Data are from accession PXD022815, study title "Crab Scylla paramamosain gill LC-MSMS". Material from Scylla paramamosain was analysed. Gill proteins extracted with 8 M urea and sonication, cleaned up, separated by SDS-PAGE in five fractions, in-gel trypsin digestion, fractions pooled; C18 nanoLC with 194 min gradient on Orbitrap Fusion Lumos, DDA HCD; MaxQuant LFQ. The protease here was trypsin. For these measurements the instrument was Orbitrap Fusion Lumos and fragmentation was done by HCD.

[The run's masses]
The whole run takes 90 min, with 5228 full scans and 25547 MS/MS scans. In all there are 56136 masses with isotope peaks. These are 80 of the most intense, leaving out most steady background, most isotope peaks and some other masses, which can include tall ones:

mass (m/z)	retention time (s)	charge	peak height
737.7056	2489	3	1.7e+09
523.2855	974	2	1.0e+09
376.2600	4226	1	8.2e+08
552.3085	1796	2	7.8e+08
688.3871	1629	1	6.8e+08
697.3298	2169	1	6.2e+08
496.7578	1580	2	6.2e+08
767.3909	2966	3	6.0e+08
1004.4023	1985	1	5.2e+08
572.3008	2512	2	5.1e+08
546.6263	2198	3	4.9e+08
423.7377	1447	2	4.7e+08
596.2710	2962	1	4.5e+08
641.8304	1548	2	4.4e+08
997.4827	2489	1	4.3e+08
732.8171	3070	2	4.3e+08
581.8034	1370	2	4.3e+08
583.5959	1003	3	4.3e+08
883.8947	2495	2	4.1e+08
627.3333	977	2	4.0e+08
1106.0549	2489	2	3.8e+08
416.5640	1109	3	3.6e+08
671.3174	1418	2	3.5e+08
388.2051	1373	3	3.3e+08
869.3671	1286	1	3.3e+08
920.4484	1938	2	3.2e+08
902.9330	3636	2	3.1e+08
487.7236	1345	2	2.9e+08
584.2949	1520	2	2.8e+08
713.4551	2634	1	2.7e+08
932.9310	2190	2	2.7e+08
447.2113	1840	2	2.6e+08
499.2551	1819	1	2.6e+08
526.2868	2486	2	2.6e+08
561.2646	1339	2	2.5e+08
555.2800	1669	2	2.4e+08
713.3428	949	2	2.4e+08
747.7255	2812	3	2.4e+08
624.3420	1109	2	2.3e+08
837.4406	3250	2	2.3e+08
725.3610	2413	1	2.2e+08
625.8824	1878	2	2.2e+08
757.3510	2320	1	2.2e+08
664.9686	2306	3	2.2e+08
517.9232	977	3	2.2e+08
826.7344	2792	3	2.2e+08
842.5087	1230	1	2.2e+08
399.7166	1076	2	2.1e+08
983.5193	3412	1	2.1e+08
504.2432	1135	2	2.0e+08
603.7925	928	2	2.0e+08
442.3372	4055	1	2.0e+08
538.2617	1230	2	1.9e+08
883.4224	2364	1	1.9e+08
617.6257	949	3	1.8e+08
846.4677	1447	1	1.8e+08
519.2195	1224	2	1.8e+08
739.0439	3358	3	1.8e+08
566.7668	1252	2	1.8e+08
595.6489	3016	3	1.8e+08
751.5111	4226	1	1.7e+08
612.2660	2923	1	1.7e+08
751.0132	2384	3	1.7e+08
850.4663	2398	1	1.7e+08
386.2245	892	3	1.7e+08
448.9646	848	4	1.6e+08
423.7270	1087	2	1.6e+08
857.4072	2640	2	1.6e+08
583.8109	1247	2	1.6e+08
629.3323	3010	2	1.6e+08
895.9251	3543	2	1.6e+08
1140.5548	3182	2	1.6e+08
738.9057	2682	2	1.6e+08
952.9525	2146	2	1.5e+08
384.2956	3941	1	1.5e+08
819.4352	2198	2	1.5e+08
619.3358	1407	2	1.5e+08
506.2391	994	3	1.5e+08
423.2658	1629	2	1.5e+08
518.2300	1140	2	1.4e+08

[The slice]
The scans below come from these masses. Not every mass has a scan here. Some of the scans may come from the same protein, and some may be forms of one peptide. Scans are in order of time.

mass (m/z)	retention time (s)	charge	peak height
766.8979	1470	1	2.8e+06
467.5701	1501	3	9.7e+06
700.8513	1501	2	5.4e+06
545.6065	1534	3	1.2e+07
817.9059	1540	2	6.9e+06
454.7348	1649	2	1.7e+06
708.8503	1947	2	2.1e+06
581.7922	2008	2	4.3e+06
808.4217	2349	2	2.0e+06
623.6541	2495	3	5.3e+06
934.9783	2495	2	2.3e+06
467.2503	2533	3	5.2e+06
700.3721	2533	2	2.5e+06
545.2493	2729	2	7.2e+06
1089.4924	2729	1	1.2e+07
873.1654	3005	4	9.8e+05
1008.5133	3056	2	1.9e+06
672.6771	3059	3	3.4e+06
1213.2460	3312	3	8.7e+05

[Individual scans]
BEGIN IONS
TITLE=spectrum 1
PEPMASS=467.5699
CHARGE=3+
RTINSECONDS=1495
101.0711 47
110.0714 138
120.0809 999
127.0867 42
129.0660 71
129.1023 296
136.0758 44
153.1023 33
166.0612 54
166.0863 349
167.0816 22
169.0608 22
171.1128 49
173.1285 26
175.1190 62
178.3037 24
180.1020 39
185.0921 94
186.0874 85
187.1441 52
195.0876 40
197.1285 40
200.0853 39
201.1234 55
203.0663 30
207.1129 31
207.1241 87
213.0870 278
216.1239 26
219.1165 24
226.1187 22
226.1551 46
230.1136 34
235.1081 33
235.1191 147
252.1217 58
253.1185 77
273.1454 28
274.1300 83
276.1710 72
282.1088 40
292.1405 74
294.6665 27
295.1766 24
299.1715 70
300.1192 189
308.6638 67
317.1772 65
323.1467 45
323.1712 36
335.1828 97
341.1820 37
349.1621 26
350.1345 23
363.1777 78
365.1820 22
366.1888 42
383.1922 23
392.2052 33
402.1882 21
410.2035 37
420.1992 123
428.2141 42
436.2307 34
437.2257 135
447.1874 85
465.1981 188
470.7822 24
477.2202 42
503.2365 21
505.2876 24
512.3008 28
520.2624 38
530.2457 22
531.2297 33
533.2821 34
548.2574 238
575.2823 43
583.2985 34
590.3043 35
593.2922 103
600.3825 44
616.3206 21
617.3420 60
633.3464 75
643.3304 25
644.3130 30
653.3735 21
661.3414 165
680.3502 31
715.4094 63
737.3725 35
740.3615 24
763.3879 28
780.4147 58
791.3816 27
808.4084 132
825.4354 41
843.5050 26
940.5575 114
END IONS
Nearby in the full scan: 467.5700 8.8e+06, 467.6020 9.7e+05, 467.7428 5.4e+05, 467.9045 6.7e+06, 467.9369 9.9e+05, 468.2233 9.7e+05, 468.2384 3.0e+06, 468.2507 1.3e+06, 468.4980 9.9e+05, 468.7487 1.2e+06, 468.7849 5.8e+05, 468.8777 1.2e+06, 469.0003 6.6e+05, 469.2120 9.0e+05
Peaks accounted for: 166.0863 is y1 | 253.1185 is y2 | 465.1981 is y4 | 593.2922 is y5 | 740.3615 is y6 | 129.0660 is b2 | 226.1187 is b3 | 363.1777 is b4 | 420.1992 is b5 | 548.2574 is b6 | 661.3414 is b7 | 808.4084 is b8 | 235.1081 is y2-H2O | 350.1345 is y3-H2O | 447.1874 is y4-H2O | 575.2823 is y5-H2O | 402.1882 is b5-H2O | 530.2457 is b6-H2O | 531.2297 is b6-NH3 | 643.3304 is b7-H2O | 644.3130 is b7-NH3 | 791.3816 is b8-NH3 | 101.0711 is a2 | 335.1828 is a4 | 392.2052 is a5 | 520.2624 is a6 | 633.3464 is a7 | 780.4147 is a8 | 185.0921 is internal-PD-CO | 186.0874 is internal-GQ | 195.0876 is internal-HG | 203.0663 is internal-DS | 207.1241 is internal-PH-CO | 213.0870 is internal-PD | 226.1551 is internal-KP | 235.1191 is internal-PH | 276.1710 is internal-FK | 282.1088 is internal-PDS-H2O | 292.1405 is internal-GPH | 299.1715 is internal-GQL | 300.1192 is internal-PDS | 323.1467 is internal-HGQ | 341.1820 is internal-KPD | 349.1621 is internal-GPHG | 428.2141 is internal-KPDS | 436.2307 is internal-HGQL | 533.2821 is internal-PHGQL | 680.3502 is internal-PHGQLF | 110.0714 is imm(H) | 120.0809 is imm(F)
Proposed peptide: AGPHGQLFKPDSF
Assignment confidence: very strong
Source protein: Tubulin beta chain (O3P69_007050, A0AAW0V141)

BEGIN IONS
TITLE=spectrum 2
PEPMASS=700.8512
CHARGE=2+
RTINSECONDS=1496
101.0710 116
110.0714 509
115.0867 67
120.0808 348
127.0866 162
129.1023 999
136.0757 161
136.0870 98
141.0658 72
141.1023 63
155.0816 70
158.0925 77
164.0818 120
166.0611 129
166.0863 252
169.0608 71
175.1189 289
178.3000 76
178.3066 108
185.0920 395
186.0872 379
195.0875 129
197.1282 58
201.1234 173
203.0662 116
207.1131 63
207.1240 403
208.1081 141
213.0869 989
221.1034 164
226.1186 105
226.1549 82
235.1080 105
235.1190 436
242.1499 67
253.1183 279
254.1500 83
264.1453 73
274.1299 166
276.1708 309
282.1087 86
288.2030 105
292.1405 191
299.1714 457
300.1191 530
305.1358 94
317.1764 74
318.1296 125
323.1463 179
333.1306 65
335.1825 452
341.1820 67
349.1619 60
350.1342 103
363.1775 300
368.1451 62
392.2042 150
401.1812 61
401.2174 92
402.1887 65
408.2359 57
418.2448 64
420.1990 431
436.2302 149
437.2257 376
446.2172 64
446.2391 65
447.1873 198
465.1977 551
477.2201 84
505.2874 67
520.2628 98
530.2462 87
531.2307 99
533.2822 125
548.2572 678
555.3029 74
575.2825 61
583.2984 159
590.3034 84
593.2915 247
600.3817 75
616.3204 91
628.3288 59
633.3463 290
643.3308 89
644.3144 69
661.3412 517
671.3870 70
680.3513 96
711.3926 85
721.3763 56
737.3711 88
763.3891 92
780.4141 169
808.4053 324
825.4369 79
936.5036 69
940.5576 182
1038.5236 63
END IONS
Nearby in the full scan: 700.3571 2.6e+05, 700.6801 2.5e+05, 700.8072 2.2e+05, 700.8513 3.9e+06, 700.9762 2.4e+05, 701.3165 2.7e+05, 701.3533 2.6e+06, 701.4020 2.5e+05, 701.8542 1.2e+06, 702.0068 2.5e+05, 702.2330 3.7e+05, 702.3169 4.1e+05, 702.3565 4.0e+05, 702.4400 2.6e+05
Same neutral mass as scan 1, in a different charge state and at about the same time. Recurring here: scan 1's b5, b6, b7, b8, y1, y2, y4 and y5.
Peaks accounted for: 166.0863 is y1 | 253.1183 is y2 | 368.1451 is y3 | 465.1977 is y4 | 593.2915 is y5 | 1038.5236 is y9 | 226.1186 is b3 | 363.1775 is b4 | 420.1990 is b5 | 548.2572 is b6 | 661.3412 is b7 | 808.4053 is b8 | 936.5036 is b9 | 235.1080 is y2-H2O | 350.1342 is y3-H2O | 447.1873 is y4-H2O | 575.2825 is y5-H2O | 208.1081 is b3-H2O | 402.1887 is b5-H2O | 530.2462 is b6-H2O | 531.2307 is b6-NH3 | 643.3308 is b7-H2O | 644.3144 is b7-NH3 | 101.0710 is a2 | 335.1825 is a4 | 392.2042 is a5 | 520.2628 is a6 | 633.3463 is a7 | 780.4141 is a8 | 282.1087 is internal-PDS-H2O | 292.1405 is internal-GPH | 299.1714 is internal-GQL | 300.1191 is internal-PDS | 323.1463 is internal-HGQ | 341.1820 is internal-KPD | 349.1619 is internal-GPHG | 436.2302 is internal-HGQL | 446.2391 is internal-GQLF | 533.2822 is internal-PHGQL | 680.3513 is internal-PHGQLF | 110.0714 is imm(H) | 120.0808 is imm(F)
Proposed peptide: AGPHGQLFKPDSF
Assignment confidence: very strong
Source protein: Tubulin beta chain (O3P69_007050, A0AAW0V141)

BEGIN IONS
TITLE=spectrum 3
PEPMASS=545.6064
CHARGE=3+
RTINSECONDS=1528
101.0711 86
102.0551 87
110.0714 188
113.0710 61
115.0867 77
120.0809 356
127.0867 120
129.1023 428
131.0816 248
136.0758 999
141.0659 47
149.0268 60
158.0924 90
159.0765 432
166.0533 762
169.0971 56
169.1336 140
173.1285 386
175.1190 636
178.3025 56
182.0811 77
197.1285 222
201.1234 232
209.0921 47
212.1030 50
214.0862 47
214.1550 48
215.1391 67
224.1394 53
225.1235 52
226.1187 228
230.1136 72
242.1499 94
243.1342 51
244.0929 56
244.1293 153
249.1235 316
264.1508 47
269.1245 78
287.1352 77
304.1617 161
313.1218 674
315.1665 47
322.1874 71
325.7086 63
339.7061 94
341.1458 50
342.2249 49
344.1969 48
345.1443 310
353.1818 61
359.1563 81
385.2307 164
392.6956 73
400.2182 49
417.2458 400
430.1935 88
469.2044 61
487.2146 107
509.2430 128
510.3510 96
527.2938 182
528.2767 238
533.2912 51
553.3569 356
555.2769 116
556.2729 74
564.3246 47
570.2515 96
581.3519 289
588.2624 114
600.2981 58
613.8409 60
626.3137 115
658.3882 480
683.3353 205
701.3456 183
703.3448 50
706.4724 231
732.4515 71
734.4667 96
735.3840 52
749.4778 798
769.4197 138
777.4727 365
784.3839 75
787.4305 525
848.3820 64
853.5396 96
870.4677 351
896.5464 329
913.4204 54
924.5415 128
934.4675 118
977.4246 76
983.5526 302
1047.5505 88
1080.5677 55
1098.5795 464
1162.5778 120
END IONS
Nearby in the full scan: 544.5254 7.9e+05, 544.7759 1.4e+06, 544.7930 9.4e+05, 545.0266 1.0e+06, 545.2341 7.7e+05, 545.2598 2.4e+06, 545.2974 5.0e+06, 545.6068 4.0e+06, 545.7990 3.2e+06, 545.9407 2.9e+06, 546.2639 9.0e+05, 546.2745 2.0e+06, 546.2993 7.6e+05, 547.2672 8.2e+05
Peaks accounted for: 175.1190 is y1 | 304.1617 is y2 | 417.2458 is y3 | 658.3882 is y5 | 787.4305 is y6 | 934.4675 is y7 | 1047.5505 is y8 | 1162.5778 is y9 | 159.0765 is b2 | 230.1136 is b3 | 345.1443 is b4 | 588.2624 is b6 | 701.3456 is b7 | 848.3820 is b8 | 977.4246 is b9 | 158.0924 is y1-NH3 | 287.1352 is y2-NH3 | 400.2182 is y3-NH3 | 527.2938 is y4-H2O | 528.2767 is y4-NH3 | 264.1508 is y4-H2O^2+ | 769.4197 is y6-H2O | 870.4677 is y7-CH4SO | 983.5526 is y8-CH4SO | 1098.5795 is y9-CH4SO | 141.0659 is b2-H2O | 212.1030 is b3-H2O | 570.2515 is b6-H2O | 683.3353 is b7-H2O | 784.3839 is b8-CH4SO | 913.4204 is b9-CH4SO | 131.0816 is a2 | 244.0929 is internal-GAD | 315.1665 is internal-ADK | 359.1563 is internal-DKD | 430.1935 is internal-ADKD | 101.0711 is imm(Q) | 102.0551 is imm(E)
Proposed peptide: TGADKDLM(+15.99)ELQLER
Assignment confidence: very strong
Source protein: Tubulin beta chain (O3P69_007050, A0AAW0V141)

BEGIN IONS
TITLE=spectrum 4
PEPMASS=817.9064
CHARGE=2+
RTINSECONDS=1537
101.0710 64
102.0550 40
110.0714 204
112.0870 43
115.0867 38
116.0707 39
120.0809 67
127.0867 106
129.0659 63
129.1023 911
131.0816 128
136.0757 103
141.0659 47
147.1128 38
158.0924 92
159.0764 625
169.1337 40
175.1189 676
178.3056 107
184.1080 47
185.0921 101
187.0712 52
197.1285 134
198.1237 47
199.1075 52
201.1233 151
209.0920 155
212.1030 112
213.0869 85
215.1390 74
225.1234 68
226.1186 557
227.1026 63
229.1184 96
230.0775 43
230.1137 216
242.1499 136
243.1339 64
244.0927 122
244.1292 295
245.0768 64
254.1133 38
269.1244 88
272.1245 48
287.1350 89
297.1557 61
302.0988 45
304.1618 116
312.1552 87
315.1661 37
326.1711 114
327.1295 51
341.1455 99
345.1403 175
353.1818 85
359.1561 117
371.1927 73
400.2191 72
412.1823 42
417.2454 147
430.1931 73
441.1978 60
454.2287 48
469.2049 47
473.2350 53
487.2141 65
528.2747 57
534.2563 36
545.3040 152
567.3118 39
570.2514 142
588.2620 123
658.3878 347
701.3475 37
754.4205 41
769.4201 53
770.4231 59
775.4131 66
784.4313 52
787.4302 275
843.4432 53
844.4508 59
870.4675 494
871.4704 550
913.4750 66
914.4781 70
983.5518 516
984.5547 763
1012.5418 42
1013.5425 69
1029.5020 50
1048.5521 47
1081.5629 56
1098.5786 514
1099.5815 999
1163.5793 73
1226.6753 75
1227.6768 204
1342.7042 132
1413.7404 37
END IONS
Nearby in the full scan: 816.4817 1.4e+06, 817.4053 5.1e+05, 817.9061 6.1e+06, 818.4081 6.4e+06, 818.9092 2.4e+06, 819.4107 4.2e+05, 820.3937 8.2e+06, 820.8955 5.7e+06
Same neutral mass as scan 3, in a different charge state and at about the same time. Shared peaks include that scan's b4, b6, b7, y1, y2, y3, y5 and y6.
Peaks accounted for: 175.1189 is y1 | 304.1618 is y2 | 417.2454 is y3 | 545.3040 is y4 | 658.3878 is y5 | 787.4302 is y6 | 159.0764 is b2 | 230.1137 is b3 | 345.1403 is b4 | 473.2350 is b5 | 588.2620 is b6 | 701.3475 is b7 | 158.0924 is y1-NH3 | 287.1350 is y2-NH3 | 400.2191 is y3-NH3 | 528.2747 is y4-NH3 | 769.4201 is y6-H2O | 870.4675 is y7-CH4SO | 983.5518 is y8-CH4SO | 1098.5786 is y9-CH4SO | 1226.6753 is y10-CH4SO | 141.0659 is b2-H2O | 212.1030 is b3-H2O | 327.1295 is b4-H2O | 570.2514 is b6-H2O | 131.0816 is a2 | 244.0927 is internal-GAD | 315.1661 is internal-ADK | 353.1818 is internal-ELQ-H2O | 359.1561 is internal-DKD | 371.1927 is internal-ELQ | 430.1931 is internal-ADKD | 101.0710 is imm(Q) | 102.0550 is imm(E) | 112.0870 is imm(R-NH3) | 871.4704 is y7-CH4SO isotope
Proposed peptide: TGADKDLM(+15.99)ELQLER
Assignment confidence: very strong
Source protein: Tubulin beta chain (O3P69_007050, A0AAW0V141)

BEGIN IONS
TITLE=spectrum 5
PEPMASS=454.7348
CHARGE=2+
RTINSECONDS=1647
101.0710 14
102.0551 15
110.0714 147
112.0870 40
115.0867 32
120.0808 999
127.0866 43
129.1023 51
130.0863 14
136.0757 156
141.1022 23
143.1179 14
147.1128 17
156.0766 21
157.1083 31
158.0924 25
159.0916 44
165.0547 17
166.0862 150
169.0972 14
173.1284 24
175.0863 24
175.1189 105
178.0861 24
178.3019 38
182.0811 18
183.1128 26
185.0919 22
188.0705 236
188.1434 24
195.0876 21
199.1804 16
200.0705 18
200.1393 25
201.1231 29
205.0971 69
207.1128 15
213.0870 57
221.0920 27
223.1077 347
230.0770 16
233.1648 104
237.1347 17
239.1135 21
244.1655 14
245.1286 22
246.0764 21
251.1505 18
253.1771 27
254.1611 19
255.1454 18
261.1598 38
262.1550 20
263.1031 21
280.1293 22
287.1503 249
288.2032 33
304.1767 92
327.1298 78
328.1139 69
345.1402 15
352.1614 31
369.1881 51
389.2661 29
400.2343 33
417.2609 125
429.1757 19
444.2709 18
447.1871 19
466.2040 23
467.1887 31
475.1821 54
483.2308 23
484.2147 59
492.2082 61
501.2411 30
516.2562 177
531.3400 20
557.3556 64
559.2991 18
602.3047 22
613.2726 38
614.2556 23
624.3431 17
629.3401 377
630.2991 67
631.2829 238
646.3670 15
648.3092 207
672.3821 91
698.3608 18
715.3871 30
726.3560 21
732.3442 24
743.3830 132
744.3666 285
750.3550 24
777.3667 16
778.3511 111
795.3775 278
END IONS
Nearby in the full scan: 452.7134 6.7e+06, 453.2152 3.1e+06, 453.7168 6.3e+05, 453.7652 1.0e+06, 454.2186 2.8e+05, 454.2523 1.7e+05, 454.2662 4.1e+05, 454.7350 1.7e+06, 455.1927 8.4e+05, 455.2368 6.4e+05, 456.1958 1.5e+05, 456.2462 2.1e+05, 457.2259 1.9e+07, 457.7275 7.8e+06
Peaks accounted for: 166.0862 is y1 | 280.1293 is y2 | 492.2082 is y4 | 648.3092 is y5 | 795.3775 is y6 | 261.1598 is b2 | 417.2609 is b3 | 629.3401 is b5 | 743.3830 is b6 | 263.1031 is y2-NH3 | 475.1821 is y4-NH3 | 630.2991 is y5-H2O | 631.2829 is y5-NH3 | 777.3667 is y6-H2O | 778.3511 is y6-NH3 | 400.2343 is b3-NH3 | 726.3560 is b6-NH3 | 233.1648 is a2 | 389.2661 is a3 | 715.3871 is a6 | 185.0919 is internal-PD-CO | 213.0870 is internal-PD | 230.0770 is internal-DN | 254.1611 is internal-RP | 304.1767 is internal-FR | 327.1298 is internal-PDN | 369.1881 is internal-RPD | 483.2308 is internal-RPDN | 516.2562 is internal-FRPD | 112.0870 is imm(R-NH3) | 120.0808 is imm(F)
Proposed peptide: IFRPDNF
Assignment confidence: weak
Runners-up: LFRPDNF (weak)
The sequence fits with Ile and with Leu.
Source protein: a variant or close relative of Tubulin beta chain (O3P69_007050, A0AAW0V141)

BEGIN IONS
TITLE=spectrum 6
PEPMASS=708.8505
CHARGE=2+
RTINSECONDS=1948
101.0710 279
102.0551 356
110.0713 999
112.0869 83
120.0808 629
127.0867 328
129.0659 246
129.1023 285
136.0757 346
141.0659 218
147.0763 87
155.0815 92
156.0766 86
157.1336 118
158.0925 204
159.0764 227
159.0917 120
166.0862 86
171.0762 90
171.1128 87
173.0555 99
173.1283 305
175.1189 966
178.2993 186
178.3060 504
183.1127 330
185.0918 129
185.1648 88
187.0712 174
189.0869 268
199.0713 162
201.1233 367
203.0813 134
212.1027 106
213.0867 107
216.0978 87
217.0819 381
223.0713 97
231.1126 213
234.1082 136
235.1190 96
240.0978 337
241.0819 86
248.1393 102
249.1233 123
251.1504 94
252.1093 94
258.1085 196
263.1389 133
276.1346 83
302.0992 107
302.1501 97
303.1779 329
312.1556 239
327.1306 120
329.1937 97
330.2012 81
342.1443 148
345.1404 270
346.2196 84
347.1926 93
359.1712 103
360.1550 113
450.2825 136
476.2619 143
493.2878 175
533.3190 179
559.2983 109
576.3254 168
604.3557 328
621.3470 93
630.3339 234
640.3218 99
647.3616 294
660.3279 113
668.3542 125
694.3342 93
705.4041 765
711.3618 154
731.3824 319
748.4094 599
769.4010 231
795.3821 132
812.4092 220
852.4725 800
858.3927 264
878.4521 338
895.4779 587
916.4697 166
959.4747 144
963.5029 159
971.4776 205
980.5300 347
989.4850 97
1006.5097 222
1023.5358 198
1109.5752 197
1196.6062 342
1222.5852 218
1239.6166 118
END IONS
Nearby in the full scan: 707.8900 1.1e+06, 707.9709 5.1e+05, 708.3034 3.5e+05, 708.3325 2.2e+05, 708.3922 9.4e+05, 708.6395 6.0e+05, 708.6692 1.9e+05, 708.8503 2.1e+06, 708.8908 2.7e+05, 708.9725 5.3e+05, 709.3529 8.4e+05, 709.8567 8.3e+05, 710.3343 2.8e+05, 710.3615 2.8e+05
Peaks accounted for: 175.1189 is y1 | 346.2196 is y2 | 493.2878 is y3 | 640.3218 is y4 | 711.3618 is y5 | 812.4092 is y6 | 959.4747 is y7 | 201.1233 is b2 | 158.0925 is y1-NH3 | 329.1937 is y2-NH3 | 476.2619 is y3-NH3 | 576.3254 is y4-CH4SO | 647.3616 is y5-CH4SO | 694.3342 is y5-NH3 | 748.4094 is y6-CH4SO | 795.3821 is y6-NH3 | 895.4779 is y7-CH4SO | 1023.5358 is y8-CH4SO | 1239.6166 is y10-CH4SO | 183.1127 is b2-H2O | 312.1556 is b3-H2O | 173.1283 is a2 | 101.0710 is imm(Q) | 102.0551 is imm(E) | 112.0869 is imm(R-NH3) | 120.0808 is imm(F)
Proposed peptide: ISEQFTAM(+15.99)FK(+43.01)R
Assignment confidence: strong
Source protein: a variant or close relative of Tubulin beta chain (O3P69_007050, A0AAW0V141)

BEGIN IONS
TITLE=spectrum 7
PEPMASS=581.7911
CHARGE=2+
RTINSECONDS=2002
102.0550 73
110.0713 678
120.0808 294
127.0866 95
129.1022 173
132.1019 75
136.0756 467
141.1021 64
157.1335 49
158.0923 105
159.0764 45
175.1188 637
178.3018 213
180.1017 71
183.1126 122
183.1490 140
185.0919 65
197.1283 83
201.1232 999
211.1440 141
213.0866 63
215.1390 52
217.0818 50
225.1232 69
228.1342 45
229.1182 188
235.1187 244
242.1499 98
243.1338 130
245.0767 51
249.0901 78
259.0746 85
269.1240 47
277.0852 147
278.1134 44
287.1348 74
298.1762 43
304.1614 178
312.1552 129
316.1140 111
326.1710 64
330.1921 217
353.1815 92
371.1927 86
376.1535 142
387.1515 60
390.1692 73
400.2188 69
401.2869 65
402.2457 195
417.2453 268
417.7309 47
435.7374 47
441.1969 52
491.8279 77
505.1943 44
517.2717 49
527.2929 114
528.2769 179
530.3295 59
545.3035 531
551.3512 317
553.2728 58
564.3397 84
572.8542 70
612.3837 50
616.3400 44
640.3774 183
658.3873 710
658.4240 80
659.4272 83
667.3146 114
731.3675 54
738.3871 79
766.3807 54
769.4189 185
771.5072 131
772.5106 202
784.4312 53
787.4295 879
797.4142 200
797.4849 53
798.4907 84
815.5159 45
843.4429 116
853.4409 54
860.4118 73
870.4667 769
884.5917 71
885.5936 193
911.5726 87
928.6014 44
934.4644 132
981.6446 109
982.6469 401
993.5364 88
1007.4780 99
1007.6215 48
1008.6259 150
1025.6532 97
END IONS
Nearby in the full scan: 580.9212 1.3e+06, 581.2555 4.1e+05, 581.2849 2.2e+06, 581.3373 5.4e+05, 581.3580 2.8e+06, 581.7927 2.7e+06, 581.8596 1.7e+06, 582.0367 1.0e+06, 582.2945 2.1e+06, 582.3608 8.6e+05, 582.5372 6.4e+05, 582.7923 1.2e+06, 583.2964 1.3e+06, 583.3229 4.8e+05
Relative to scan 3, this peptide measures about 472.23 Da lighter. Shared peaks include scan 3's y1, y2, y3, y5, y6 and y7. Shifted by that mass: scan 3's b7 to 229.1182 (b2 here), b8 to 376.1535 (b3 here), b9 to 505.1943 (b4 here).
Peaks accounted for: 175.1188 is y1 | 304.1614 is y2 | 417.2453 is y3 | 545.3035 is y4 | 658.3873 is y5 | 787.4295 is y6 | 934.4644 is y7 | 229.1182 is b2 | 376.1535 is b3 | 505.1943 is b4 | 158.0923 is y1-NH3 | 287.1348 is y2-NH3 | 400.2188 is y3-NH3 | 527.2929 is y4-H2O | 528.2769 is y4-NH3 | 640.3774 is y5-H2O | 769.4189 is y6-H2O | 870.4667 is y7-CH4SO | 312.1552 is b3-CH4SO | 441.1969 is b4-CH4SO | 201.1232 is a2 | 353.1815 is internal-ELQ-H2O | 371.1927 is internal-ELQ | 390.1692 is internal-LM(+15.99)E | 102.0550 is imm(E)
Proposed peptide: DLM(+15.99)ELQLER
Assignment confidence: very strong
Source protein: Tubulin beta chain (O3P69_007050, A0AAW0V141)

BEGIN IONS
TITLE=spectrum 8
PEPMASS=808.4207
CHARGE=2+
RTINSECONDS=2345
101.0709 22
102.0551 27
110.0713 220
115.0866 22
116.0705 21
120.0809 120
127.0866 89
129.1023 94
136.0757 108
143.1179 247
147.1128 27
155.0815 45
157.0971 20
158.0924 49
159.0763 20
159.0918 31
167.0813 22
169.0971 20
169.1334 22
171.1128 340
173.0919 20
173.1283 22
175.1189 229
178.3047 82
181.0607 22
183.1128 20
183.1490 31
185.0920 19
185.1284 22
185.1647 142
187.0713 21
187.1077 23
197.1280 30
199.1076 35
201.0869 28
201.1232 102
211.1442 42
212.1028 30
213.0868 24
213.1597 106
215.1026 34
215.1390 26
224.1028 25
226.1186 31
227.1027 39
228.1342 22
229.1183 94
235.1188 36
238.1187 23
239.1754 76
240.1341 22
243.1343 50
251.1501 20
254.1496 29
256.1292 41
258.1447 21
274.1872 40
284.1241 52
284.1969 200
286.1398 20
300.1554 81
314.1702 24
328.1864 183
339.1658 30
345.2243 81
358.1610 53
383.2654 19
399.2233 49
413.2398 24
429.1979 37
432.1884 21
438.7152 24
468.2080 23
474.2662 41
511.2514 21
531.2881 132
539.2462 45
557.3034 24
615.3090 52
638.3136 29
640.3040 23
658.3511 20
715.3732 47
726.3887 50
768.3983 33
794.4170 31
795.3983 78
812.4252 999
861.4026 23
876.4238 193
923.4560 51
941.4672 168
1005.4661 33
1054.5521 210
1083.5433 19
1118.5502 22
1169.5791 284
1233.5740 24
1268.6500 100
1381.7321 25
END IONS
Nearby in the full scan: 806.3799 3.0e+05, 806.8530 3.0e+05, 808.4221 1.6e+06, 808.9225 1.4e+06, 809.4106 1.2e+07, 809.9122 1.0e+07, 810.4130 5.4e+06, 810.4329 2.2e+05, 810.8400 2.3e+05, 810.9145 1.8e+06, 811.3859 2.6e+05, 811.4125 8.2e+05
Peaks accounted for: 175.1189 is y1 | 274.1872 is y2 | 345.2243 is y3 | 474.2662 is y4 | 876.4238 is y8 | 438.7152 is y8^2+ | 1005.4661 is y9 | 1118.5502 is y10 | 1233.5740 is y11 | 171.1128 is b2 | 284.1969 is b3 | 383.2654 is b4 | 158.0924 is y1-NH3 | 557.3034 is y5-CH4SO | 658.3511 is y6-CH4SO | 715.3732 is y7-CH4SO | 812.4252 is y8-CH4SO | 941.4672 is y9-CH4SO | 1054.5521 is y10-CH4SO | 1169.5791 is y11-CH4SO | 1268.6500 is y12-CH4SO | 1381.7321 is y13-CH4SO | 143.1179 is a2 | 238.1187 is internal-PGT-H2O | 256.1292 is internal-PGT | 284.1241 is internal-EPG | 300.1554 is internal-EAV | 328.1864 is internal-LVD | 358.1610 is internal-DLE | 102.0551 is imm(E)
Proposed peptide: AVLVDLEPGTM(+15.99)EAVR
Assignment confidence: strong
Source protein: a variant or close relative of Tubulin beta chain (O3P69_007050, A0AAW0V141)

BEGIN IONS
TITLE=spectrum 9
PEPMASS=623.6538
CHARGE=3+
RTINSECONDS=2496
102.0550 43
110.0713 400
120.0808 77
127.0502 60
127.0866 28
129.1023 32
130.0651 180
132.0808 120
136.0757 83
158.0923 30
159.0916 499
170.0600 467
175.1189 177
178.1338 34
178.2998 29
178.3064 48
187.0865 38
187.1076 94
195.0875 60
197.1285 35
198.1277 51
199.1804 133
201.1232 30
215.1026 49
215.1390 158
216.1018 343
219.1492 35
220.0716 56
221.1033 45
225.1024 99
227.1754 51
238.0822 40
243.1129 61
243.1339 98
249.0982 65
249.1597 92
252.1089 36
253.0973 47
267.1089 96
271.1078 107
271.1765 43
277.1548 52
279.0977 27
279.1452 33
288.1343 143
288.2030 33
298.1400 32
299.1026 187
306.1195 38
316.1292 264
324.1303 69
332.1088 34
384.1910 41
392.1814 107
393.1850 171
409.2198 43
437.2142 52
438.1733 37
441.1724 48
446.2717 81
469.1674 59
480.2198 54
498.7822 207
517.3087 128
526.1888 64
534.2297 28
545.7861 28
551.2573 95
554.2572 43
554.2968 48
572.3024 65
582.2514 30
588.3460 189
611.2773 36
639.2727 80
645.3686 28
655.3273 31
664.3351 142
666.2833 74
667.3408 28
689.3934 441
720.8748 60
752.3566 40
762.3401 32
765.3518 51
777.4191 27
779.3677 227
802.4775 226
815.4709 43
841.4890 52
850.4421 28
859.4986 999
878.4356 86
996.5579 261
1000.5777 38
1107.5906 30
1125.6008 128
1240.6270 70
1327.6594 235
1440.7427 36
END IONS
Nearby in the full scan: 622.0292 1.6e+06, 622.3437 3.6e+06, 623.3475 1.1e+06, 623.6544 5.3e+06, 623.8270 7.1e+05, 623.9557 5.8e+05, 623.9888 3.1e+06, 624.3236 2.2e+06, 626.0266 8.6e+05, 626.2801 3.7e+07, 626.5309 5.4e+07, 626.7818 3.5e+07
Peaks accounted for: 175.1189 is y1 | 288.2030 is y2 | 446.2717 is y4 | 517.3087 is y5 | 588.3460 is y6 | 689.3934 is y7 | 802.4775 is y8 | 859.4986 is y9 | 996.5579 is y10 | 498.7822 is y10^2+ | 1125.6008 is y11 | 1240.6270 is y12 | 1327.6594 is y13 | 664.3351 is y13^2+ | 1440.7427 is y14 | 720.8748 is y14^2+ | 777.4191 is y15^2+ | 316.1292 is b2 | 158.0923 is y1-NH3 | 271.1765 is y2-NH3 | 841.4890 is y9-H2O | 1107.5906 is y11-H2O | 554.2968 is y11-H2O^2+ | 655.3273 is y13-H2O^2+ | 288.1343 is a2 | 195.0875 is internal-HG | 197.1285 is internal-LT-H2O | 199.1804 is internal-II-CO | 201.1232 is internal-IS | 215.1390 is internal-LT | 227.1754 is internal-II | 243.1339 is internal-EI | 249.0982 is internal-EH-H2O | 267.1089 is internal-EH | 306.1195 is internal-EHG-H2O | 324.1303 is internal-EHG | 332.1088 is internal-SDE | 409.2198 is internal-HGLT | 437.2142 is internal-EHGL | 469.1674 is internal-SDEH | 102.0550 is imm(E) | 110.0713 is imm(H) | 159.0916 is imm(W)
Proposed peptide: WEIISDEHGLTAAGTLR
Assignment confidence: very strong
Source protein: a variant or close relative of Tubulin beta chain (O3P69_007050, A0AAW0V141)

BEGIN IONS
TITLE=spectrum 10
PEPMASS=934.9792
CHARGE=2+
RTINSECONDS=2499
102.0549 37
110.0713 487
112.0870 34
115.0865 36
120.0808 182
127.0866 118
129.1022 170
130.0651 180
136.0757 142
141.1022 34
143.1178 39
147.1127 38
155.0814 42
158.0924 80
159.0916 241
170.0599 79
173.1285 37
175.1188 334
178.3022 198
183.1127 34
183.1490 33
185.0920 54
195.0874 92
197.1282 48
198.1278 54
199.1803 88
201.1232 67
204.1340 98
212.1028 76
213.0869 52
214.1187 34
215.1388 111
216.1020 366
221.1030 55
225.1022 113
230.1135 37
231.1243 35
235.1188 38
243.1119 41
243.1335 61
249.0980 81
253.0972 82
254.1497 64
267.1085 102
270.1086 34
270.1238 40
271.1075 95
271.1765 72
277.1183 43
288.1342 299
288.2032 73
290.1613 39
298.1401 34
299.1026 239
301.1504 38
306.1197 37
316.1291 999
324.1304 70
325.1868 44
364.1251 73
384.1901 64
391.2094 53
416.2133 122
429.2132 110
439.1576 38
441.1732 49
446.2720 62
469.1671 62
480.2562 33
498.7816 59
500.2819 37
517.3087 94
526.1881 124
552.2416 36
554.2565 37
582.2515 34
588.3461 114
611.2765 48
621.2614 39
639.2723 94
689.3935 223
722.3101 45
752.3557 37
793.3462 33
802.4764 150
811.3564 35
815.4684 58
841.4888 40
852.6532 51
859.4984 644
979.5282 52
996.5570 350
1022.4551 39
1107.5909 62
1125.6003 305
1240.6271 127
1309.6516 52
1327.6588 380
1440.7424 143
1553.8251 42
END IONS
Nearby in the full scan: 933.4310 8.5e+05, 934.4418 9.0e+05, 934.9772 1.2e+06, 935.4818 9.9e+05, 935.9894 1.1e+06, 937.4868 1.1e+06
Same neutral mass as scan 9, at another charge and at about the same time. Recurring here: scan 9's y8, y9, y10, y10^2+, y11, y12, y13 and y14.
Peaks accounted for: 175.1188 is y1 | 288.2032 is y2 | 446.2720 is y4 | 517.3087 is y5 | 588.3461 is y6 | 689.3935 is y7 | 802.4764 is y8 | 859.4984 is y9 | 996.5570 is y10 | 498.7816 is y10^2+ | 1125.6003 is y11 | 1240.6271 is y12 | 1327.6588 is y13 | 1440.7424 is y14 | 1553.8251 is y15 | 316.1291 is b2 | 429.2132 is b3 | 158.0924 is y1-NH3 | 271.1765 is y2-NH3 | 500.2819 is y5-NH3 | 841.4888 is y9-H2O | 979.5282 is y10-NH3 | 1107.5909 is y11-H2O | 1309.6516 is y13-H2O | 288.1342 is a2 | 173.1285 is internal-IS-CO | 183.1127 is internal-IS-H2O | 195.0874 is internal-HG | 197.1282 is internal-LT-H2O | 201.1232 is internal-IS | 212.1028 is internal-AGT-H2O | 215.1388 is internal-LT | 230.1135 is internal-AGT | 243.1335 is internal-EI | 249.0980 is internal-EH-H2O | 267.1085 is internal-EH | 301.1504 is internal-TAAG | 306.1197 is internal-EHG-H2O | 324.1304 is internal-EHG | 439.1576 is internal-DEHG | 469.1671 is internal-SDEH | 102.0549 is imm(E) | 110.0713 is imm(H) | 112.0870 is imm(R-NH3) | 159.0916 is imm(W)
Proposed peptide: WEIISDEHGLTAAGTLR
Assignment confidence: very strong
Source protein: a variant or close relative of Tubulin beta chain (O3P69_007050, A0AAW0V141)

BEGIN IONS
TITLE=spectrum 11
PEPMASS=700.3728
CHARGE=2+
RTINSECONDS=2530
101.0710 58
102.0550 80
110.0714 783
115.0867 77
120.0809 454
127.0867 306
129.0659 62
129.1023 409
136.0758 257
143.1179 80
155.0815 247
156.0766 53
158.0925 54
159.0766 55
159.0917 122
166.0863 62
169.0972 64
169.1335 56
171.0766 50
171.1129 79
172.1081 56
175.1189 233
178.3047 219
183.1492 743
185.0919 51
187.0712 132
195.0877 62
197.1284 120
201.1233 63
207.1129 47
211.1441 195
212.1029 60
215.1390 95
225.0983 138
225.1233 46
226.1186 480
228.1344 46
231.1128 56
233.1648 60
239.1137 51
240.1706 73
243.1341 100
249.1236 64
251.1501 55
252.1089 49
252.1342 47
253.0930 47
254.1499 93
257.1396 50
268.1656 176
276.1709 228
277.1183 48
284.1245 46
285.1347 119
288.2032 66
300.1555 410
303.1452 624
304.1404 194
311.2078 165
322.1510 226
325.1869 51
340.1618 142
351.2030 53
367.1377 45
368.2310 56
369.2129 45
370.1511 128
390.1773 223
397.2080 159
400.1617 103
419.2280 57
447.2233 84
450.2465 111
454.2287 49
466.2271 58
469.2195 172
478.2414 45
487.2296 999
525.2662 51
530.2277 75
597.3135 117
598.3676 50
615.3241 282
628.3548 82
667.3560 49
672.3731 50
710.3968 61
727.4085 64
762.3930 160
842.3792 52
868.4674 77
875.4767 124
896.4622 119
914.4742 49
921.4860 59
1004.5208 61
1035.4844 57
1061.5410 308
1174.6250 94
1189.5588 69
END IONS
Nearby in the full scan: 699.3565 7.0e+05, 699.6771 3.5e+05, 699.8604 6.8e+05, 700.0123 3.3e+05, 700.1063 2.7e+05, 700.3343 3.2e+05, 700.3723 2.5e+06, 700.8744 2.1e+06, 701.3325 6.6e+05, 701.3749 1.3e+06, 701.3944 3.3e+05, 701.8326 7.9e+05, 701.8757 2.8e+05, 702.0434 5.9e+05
Peaks accounted for: 166.0863 is y1 | 303.1452 is y2 | 390.1773 is y3 | 487.2296 is y4 | 615.3241 is y5 | 762.3930 is y6 | 875.4767 is y7 | 1004.5208 is y8 | 1061.5410 is y9 | 1174.6250 is y10 | 129.0659 is b2 | 226.1186 is b3 | 525.2662 is b6 | 285.1347 is y2-H2O | 469.2195 is y4-H2O | 597.3135 is y5-H2O | 101.0710 is a2 | 268.1656 is internal-GPL | 300.1555 is internal-LGE | 304.1404 is internal-PSH-H2O | 322.1510 is internal-PSH | 325.1869 is internal-GPLG | 397.2080 is internal-PLGE | 447.2233 is internal-GELF | 450.2465 is internal-KPSH | 102.0550 is imm(E) | 110.0714 is imm(H) | 120.0809 is imm(F)
Proposed peptide: AGPLGELFKPSHF
Assignment confidence: very strong
Source protein: a variant or close relative of Tubulin beta chain (O3P69_007050, A0AAW0V141)

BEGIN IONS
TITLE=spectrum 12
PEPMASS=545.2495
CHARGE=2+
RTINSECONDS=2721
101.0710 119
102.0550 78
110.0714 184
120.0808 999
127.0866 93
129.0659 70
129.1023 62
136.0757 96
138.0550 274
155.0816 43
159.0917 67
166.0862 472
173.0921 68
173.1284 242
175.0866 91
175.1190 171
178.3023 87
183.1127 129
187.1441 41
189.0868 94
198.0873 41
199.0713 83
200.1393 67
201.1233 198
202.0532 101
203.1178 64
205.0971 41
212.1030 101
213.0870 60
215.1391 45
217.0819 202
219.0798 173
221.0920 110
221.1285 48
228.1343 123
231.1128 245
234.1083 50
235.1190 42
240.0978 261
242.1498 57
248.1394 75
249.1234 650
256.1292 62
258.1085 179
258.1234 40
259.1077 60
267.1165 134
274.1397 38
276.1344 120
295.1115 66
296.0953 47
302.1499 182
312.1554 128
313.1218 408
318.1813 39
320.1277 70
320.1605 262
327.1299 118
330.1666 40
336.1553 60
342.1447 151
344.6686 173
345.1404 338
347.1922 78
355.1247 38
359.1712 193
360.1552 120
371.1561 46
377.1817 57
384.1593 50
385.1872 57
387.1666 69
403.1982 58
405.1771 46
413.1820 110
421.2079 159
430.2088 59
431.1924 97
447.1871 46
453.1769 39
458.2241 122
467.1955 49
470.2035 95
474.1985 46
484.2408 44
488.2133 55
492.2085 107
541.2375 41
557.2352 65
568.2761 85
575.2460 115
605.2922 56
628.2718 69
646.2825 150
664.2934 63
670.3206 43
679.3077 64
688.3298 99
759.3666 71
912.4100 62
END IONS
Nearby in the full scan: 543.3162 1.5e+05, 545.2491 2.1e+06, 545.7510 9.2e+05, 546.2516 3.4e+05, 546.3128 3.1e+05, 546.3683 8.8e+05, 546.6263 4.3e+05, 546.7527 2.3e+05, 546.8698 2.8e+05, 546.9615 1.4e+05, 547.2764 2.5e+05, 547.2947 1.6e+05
Compared with scan 6, this peptide measures about 327.20 Da lighter. The peaks in common include that scan's b2. Shifted by that mass: scan 6's y3 to 166.0862 (y1 here), y4 to 313.1218 (y2 here), y5 to 384.1593 (y3 here).
Peaks accounted for: 166.0862 is y1 | 313.1218 is y2 | 384.1593 is y3 | 201.1233 is b2 | 330.1666 is b3 | 458.2241 is b4 | 605.2922 is b5 | 249.1234 is y2-CH4SO | 295.1115 is y2-H2O | 320.1605 is y3-CH4SO | 421.2079 is y4-CH4SO | 467.1955 is y4-H2O | 568.2761 is y5-CH4SO | 912.4100 is y8-CH4SO | 183.1127 is b2-H2O | 312.1554 is b3-H2O | 688.3298 is b6-H2O | 759.3666 is b7-H2O | 173.1284 is a2 | 320.1277 is internal-TAM(+15.99) | 327.1299 is internal-SEQ-H2O | 345.1404 is internal-SEQ | 359.1712 is internal-QFT-H2O | 377.1817 is internal-QFT | 387.1666 is internal-EQF-H2O | 405.1771 is internal-EQF | 492.2085 is internal-SEQF | 101.0710 is imm(Q) | 102.0550 is imm(E) | 120.0808 is imm(F)
Proposed peptide: ISEQFTAM(+15.99)F
Assignment confidence: very strong
Source protein: a variant or close relative of Tubulin beta chain (O3P69_007050, A0AAW0V141)

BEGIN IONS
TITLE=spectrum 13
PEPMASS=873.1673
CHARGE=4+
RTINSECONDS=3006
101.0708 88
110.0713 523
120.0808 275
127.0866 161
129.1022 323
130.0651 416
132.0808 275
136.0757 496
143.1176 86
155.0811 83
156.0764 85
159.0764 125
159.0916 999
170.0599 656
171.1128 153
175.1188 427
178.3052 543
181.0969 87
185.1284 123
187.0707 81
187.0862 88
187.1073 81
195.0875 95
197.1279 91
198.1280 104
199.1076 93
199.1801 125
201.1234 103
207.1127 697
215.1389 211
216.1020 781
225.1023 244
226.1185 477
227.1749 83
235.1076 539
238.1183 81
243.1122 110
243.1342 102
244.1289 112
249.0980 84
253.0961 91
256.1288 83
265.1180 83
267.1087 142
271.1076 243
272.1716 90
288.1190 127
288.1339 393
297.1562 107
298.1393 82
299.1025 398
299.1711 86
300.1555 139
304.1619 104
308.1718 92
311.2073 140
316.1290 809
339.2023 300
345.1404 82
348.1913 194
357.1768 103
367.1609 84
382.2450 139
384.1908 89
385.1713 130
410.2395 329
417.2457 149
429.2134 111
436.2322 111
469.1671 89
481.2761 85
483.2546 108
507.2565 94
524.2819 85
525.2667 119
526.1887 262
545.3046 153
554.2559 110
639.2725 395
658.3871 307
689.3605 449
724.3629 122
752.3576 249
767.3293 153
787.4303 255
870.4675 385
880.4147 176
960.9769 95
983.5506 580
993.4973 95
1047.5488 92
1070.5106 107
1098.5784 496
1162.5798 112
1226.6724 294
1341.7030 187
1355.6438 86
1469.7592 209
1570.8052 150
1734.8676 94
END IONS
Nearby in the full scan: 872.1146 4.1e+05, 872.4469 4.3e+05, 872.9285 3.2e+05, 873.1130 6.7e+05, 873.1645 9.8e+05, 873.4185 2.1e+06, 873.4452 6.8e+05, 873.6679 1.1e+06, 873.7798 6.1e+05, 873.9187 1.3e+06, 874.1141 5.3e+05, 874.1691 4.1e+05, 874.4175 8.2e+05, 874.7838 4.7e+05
Relative to scan 4, this peptide measures about 1854.84 Da heavier. The peaks in common include scan 4's y1, y2, y3, y4, y5 and y6.
Peaks accounted for: 175.1188 is y1 | 304.1619 is y2 | 417.2457 is y3 | 545.3046 is y4 | 658.3871 is y5 | 787.4303 is y6 | 1047.5488 is y8 | 524.2819 is y8^2+ | 1162.5798 is y9 | 316.1290 is b2 | 429.2134 is b3 | 870.4675 is y7-CH4SO | 983.5506 is y8-CH4SO | 1098.5784 is y9-CH4SO | 1226.6724 is y10-CH4SO | 1341.7030 is y11-CH4SO | 1469.7592 is y13-CH4SO | 1570.8052 is y14-CH4SO | 288.1339 is a2 | 238.1183 is internal-PTG-H2O | 256.1288 is internal-PTG | 288.1190 is internal-TGE | 299.1711 is internal-GIQ | 308.1718 is internal-HGI | 339.2023 is internal-IQP | 345.1404 is internal-TGAD | 384.1908 is internal-QPTG | 385.1713 is internal-PTGE | 436.2322 is internal-HGIQ | 469.1671 is internal-SDEH | 101.0708 is imm(Q) | 110.0713 is imm(H) | 136.0757 is imm(Y) | 159.0916 is imm(W)
Proposed peptide: WEIISDEHGIQPTGEYTGADKDLM(+15.99)ELQLER
Assignment confidence: strong
Source protein: Tubulin beta chain (O3P69_007050, A0AAW0V141)

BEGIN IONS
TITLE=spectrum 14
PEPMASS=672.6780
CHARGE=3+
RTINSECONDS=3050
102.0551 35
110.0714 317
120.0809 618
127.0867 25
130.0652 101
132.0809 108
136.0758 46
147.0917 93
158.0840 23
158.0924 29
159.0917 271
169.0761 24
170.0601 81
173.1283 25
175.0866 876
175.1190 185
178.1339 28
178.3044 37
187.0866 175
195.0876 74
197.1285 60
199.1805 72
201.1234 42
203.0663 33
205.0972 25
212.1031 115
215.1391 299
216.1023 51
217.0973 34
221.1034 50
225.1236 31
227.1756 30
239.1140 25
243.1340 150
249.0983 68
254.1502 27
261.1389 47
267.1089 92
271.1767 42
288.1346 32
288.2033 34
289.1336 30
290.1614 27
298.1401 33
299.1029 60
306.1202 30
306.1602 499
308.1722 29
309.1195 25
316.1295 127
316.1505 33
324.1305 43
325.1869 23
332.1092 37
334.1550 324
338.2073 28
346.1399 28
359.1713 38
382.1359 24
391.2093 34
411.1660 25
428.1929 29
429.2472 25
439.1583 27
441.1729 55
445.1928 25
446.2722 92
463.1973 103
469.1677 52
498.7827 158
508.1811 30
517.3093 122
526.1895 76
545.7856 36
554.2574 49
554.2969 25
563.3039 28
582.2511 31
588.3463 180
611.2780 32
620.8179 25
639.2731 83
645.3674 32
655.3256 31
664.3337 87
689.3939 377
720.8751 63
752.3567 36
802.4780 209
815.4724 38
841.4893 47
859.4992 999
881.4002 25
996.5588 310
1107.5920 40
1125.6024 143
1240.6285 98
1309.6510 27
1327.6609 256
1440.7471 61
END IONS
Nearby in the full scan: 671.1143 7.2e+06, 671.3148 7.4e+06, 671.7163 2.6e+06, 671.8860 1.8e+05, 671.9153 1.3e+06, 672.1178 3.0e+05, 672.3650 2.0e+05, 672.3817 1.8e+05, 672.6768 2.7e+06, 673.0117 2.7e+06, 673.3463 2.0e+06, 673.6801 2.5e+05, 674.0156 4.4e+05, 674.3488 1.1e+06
Compared with scan 10, the neutral mass is about 147.07 Da heavier. The peaks in common include scan 10's y8, y9, y10, y10^2+, y11, y12, y13 and y14. Shifted by that mass: scan 10's b2 to 463.1973 (b3 here).
Peaks accounted for: 175.1190 is y1 | 288.2033 is y2 | 446.2722 is y4 | 517.3093 is y5 | 588.3463 is y6 | 689.3939 is y7 | 802.4780 is y8 | 859.4992 is y9 | 996.5588 is y10 | 498.7827 is y10^2+ | 1125.6024 is y11 | 563.3039 is y11^2+ | 1240.6285 is y12 | 620.8179 is y12^2+ | 1327.6609 is y13 | 664.3337 is y13^2+ | 1440.7471 is y14 | 720.8751 is y14^2+ | 334.1550 is b2 | 463.1973 is b3 | 158.0924 is y1-NH3 | 271.1767 is y2-NH3 | 429.2472 is y4-NH3 | 841.4893 is y9-H2O | 1107.5920 is y11-H2O | 554.2969 is y11-H2O^2+ | 1309.6510 is y13-H2O | 306.1602 is a2 | 173.1283 is internal-IS-CO | 195.0876 is internal-HG | 197.1285 is internal-LT-H2O | 199.1805 is internal-II-CO | 201.1234 is internal-IS | 203.0663 is internal-SD | 215.1391 is internal-LT | 225.1236 is internal-EI-H2O | 227.1756 is internal-II | 239.1140 is internal-EH-CO | 243.1340 is internal-EI | 249.0983 is internal-EH-H2O | 267.1089 is internal-EH | 288.1346 is internal-WE-CO | 298.1401 is internal-ISD-H2O | 306.1202 is internal-EHG-H2O | 308.1722 is internal-HGL | 316.1295 is internal-WE | 316.1505 is internal-ISD | 324.1305 is internal-EHG | 332.1092 is internal-SDE | 382.1359 is internal-DEH | 439.1583 is internal-DEHG | 445.1928 is internal-ISDE | 469.1677 is internal-SDEH | 102.0551 is imm(E) | 110.0714 is imm(H) | 120.0809 is imm(F) | 159.0917 is imm(W)
Proposed peptide: FWEIISDEHGLTAAGTLR
Assignment confidence: very strong
Source protein: a variant or close relative of Tubulin beta chain (O3P69_007050, A0AAW0V141)

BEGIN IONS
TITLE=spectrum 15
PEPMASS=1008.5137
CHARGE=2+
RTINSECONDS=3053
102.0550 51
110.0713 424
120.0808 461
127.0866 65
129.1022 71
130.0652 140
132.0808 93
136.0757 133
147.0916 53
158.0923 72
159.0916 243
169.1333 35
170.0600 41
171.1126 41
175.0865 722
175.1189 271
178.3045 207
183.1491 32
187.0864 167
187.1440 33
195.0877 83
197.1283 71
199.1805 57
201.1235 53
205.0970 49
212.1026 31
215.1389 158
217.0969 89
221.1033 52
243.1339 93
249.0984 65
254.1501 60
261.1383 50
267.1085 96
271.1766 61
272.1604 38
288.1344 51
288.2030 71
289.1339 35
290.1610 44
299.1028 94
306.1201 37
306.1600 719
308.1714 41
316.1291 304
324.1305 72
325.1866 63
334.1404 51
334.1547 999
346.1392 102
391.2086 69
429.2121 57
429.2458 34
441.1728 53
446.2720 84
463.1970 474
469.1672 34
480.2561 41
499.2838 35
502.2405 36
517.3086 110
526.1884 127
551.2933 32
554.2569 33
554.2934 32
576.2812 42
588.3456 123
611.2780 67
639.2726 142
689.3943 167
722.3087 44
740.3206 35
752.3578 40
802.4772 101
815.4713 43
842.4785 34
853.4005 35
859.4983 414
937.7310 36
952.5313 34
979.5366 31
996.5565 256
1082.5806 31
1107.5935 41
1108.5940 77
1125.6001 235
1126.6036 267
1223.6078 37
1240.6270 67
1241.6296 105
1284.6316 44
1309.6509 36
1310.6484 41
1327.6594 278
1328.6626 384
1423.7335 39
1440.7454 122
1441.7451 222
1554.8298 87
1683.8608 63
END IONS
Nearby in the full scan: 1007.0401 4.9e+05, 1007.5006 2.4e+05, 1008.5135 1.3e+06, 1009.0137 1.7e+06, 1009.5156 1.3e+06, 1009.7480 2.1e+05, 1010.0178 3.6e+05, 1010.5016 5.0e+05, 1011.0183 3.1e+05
The same neutral mass as scan 14, at another charge and at about the same time. Shared peaks include that scan's y7, y8, y9, y10, y11, y12, y13 and y14.
Peaks accounted for: 175.1189 is y1 | 288.2030 is y2 | 446.2720 is y4 | 517.3086 is y5 | 588.3456 is y6 | 689.3943 is y7 | 802.4772 is y8 | 859.4983 is y9 | 996.5565 is y10 | 1125.6001 is y11 | 1240.6270 is y12 | 1327.6594 is y13 | 1440.7454 is y14 | 334.1547 is b2 | 463.1970 is b3 | 576.2812 is b4 | 158.0923 is y1-NH3 | 271.1766 is y2-NH3 | 429.2458 is y4-NH3 | 842.4785 is y9-NH3 | 979.5366 is y10-NH3 | 1107.5935 is y11-H2O | 554.2934 is y11-H2O^2+ | 1223.6078 is y12-NH3 | 1309.6509 is y13-H2O | 306.1600 is a2 | 171.1126 is internal-GL | 187.1440 is internal-LT-CO | 195.0877 is internal-HG | 197.1283 is internal-LT-H2O | 201.1235 is internal-IS | 215.1389 is internal-LT | 243.1339 is internal-EI | 249.0984 is internal-EH-H2O | 254.1501 is internal-GLT-H2O | 267.1085 is internal-EH | 272.1604 is internal-GLT | 288.1344 is internal-WE-CO | 306.1201 is internal-EHG-H2O | 308.1714 is internal-HGL | 316.1291 is internal-WE | 324.1305 is internal-EHG | 429.2121 is internal-WEI | 469.1672 is internal-SDEH | 102.0550 is imm(E) | 110.0713 is imm(H) | 120.0808 is imm(F) | 159.0916 is imm(W) | 1126.6036 is y11 isotope | 1310.6484 is y13-H2O isotope | 1328.6626 is y13 isotope
Proposed peptide: FWEIISDEHGLTAAGTLR
Assignment confidence: very strong
Source protein: a variant or close relative of Tubulin beta chain (O3P69_007050, A0AAW0V141)

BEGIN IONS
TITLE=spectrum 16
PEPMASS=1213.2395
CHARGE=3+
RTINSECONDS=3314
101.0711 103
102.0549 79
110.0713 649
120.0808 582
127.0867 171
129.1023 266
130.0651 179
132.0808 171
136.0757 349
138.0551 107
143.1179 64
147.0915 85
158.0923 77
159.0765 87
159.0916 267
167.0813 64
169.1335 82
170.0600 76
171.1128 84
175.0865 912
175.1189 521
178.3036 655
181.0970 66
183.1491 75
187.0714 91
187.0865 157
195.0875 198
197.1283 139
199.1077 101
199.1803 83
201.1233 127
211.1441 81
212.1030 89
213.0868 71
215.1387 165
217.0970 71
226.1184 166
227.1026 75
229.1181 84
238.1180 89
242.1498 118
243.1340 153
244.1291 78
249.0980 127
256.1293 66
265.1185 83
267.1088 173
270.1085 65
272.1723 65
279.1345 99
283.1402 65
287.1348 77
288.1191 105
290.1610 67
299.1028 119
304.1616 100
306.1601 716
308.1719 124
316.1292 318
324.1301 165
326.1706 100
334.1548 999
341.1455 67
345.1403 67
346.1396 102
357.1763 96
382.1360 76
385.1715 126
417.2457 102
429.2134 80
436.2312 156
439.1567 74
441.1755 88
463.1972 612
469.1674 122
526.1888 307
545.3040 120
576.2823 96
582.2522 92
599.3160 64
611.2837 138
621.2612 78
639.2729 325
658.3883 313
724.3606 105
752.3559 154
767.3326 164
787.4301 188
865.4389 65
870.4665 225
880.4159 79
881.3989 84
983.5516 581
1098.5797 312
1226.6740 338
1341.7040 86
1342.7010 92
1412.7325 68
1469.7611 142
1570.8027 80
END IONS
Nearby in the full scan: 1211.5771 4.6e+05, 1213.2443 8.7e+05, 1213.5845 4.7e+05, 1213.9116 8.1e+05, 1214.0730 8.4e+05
Peaks accounted for: 175.1189 is y1 | 304.1616 is y2 | 417.2457 is y3 | 545.3040 is y4 | 658.3883 is y5 | 787.4301 is y6 | 334.1548 is b2 | 463.1972 is b3 | 576.2823 is b4 | 158.0923 is y1-NH3 | 287.1348 is y2-NH3 | 870.4665 is y7-CH4SO | 983.5516 is y8-CH4SO | 1098.5797 is y9-CH4SO | 1226.6740 is y10-CH4SO | 1341.7040 is y11-CH4SO | 1412.7325 is y12-CH4SO | 1469.7611 is y13-CH4SO | 1570.8027 is y14-CH4SO | 306.1601 is a2 | 238.1180 is internal-PTG-H2O | 256.1293 is internal-PTG | 270.1085 is internal-TGE-H2O | 288.1191 is internal-TGE | 308.1719 is internal-HGI | 324.1301 is internal-EHG | 345.1403 is internal-TGAD | 382.1360 is internal-DEH | 385.1715 is internal-Q(+0.98)PTG | 429.2134 is internal-WEI | 439.1567 is internal-DEHG | 469.1674 is internal-SDEH | 101.0711 is imm(Q) | 102.0549 is imm(E) | 110.0713 is imm(H) | 120.0808 is imm(F) | 136.0757 is imm(Y) | 159.0916 is imm(W) | 1342.7010 is y11-CH4SO isotope
Proposed peptide: FWEIISDEHGIQ(+0.98)PTGEYTGADKDLM(+15.99)ELQLER
Assignment confidence: weak
Runners-up: FWEIISDEHGIQPTGEYTGADKDLM(+15.99)ELQLER selected as M+1 (weak)
The extra dalton could be deamidation or an isotope peak.
Source protein: Tubulin beta chain (O3P69_007050, A0AAW0V141)

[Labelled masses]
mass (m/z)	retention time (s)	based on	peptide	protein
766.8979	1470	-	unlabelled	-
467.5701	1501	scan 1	AGPHGQLFKPDSF	Tubulin beta chain (A0AAW0V141)
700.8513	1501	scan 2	AGPHGQLFKPDSF	Tubulin beta chain (A0AAW0V141)
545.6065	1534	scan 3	TGADKDLM(+15.99)ELQLER	Tubulin beta chain (A0AAW0V141)
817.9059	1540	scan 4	TGADKDLM(+15.99)ELQLER	Tubulin beta chain (A0AAW0V141)
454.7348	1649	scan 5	IFRPDNF (I or L uncertain)	a variant or close relative of Tubulin beta chain (A0AAW0V141)
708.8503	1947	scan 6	ISEQFTAM(+15.99)FK(+43.01)R	a variant or close relative of Tubulin beta chain (A0AAW0V141)
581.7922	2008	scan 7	DLM(+15.99)ELQLER	Tubulin beta chain (A0AAW0V141)
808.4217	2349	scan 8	AVLVDLEPGTM(+15.99)EAVR	a variant or close relative of Tubulin beta chain (A0AAW0V141)
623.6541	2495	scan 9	WEIISDEHGLTAAGTLR	a variant or close relative of Tubulin beta chain (A0AAW0V141)
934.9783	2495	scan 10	WEIISDEHGLTAAGTLR	a variant or close relative of Tubulin beta chain (A0AAW0V141)
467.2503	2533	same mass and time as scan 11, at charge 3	AGPLGELFKPSHF	a variant or close relative of Tubulin beta chain (A0AAW0V141)
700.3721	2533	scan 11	AGPLGELFKPSHF	a variant or close relative of Tubulin beta chain (A0AAW0V141)
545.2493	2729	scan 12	ISEQFTAM(+15.99)F	a variant or close relative of Tubulin beta chain (A0AAW0V141)
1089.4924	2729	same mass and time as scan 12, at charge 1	ISEQFTAM(+15.99)F	a variant or close relative of Tubulin beta chain (A0AAW0V141)
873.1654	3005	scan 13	WEIISDEHGIQPTGEYTGADKDLM(+15.99)ELQLER	Tubulin beta chain (A0AAW0V141)
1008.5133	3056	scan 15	FWEIISDEHGLTAAGTLR	a variant or close relative of Tubulin beta chain (A0AAW0V141)
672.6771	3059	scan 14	FWEIISDEHGLTAAGTLR	a variant or close relative of Tubulin beta chain (A0AAW0V141)
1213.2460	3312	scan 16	FWEIISDEHGIQ(+0.98)PTGEYTGADKDLM(+15.99)ELQLER (uncertain)	Tubulin beta chain (A0AAW0V141)

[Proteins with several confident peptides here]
- Scans 1, 2, 3, 4, 5, 6, 7, 8, 9, 10, 11, 12, 13, 14, 15 and 16: 12 peptides of Tubulin beta chain (O3P69_007050, A0AAW0V141) or of its close relatives.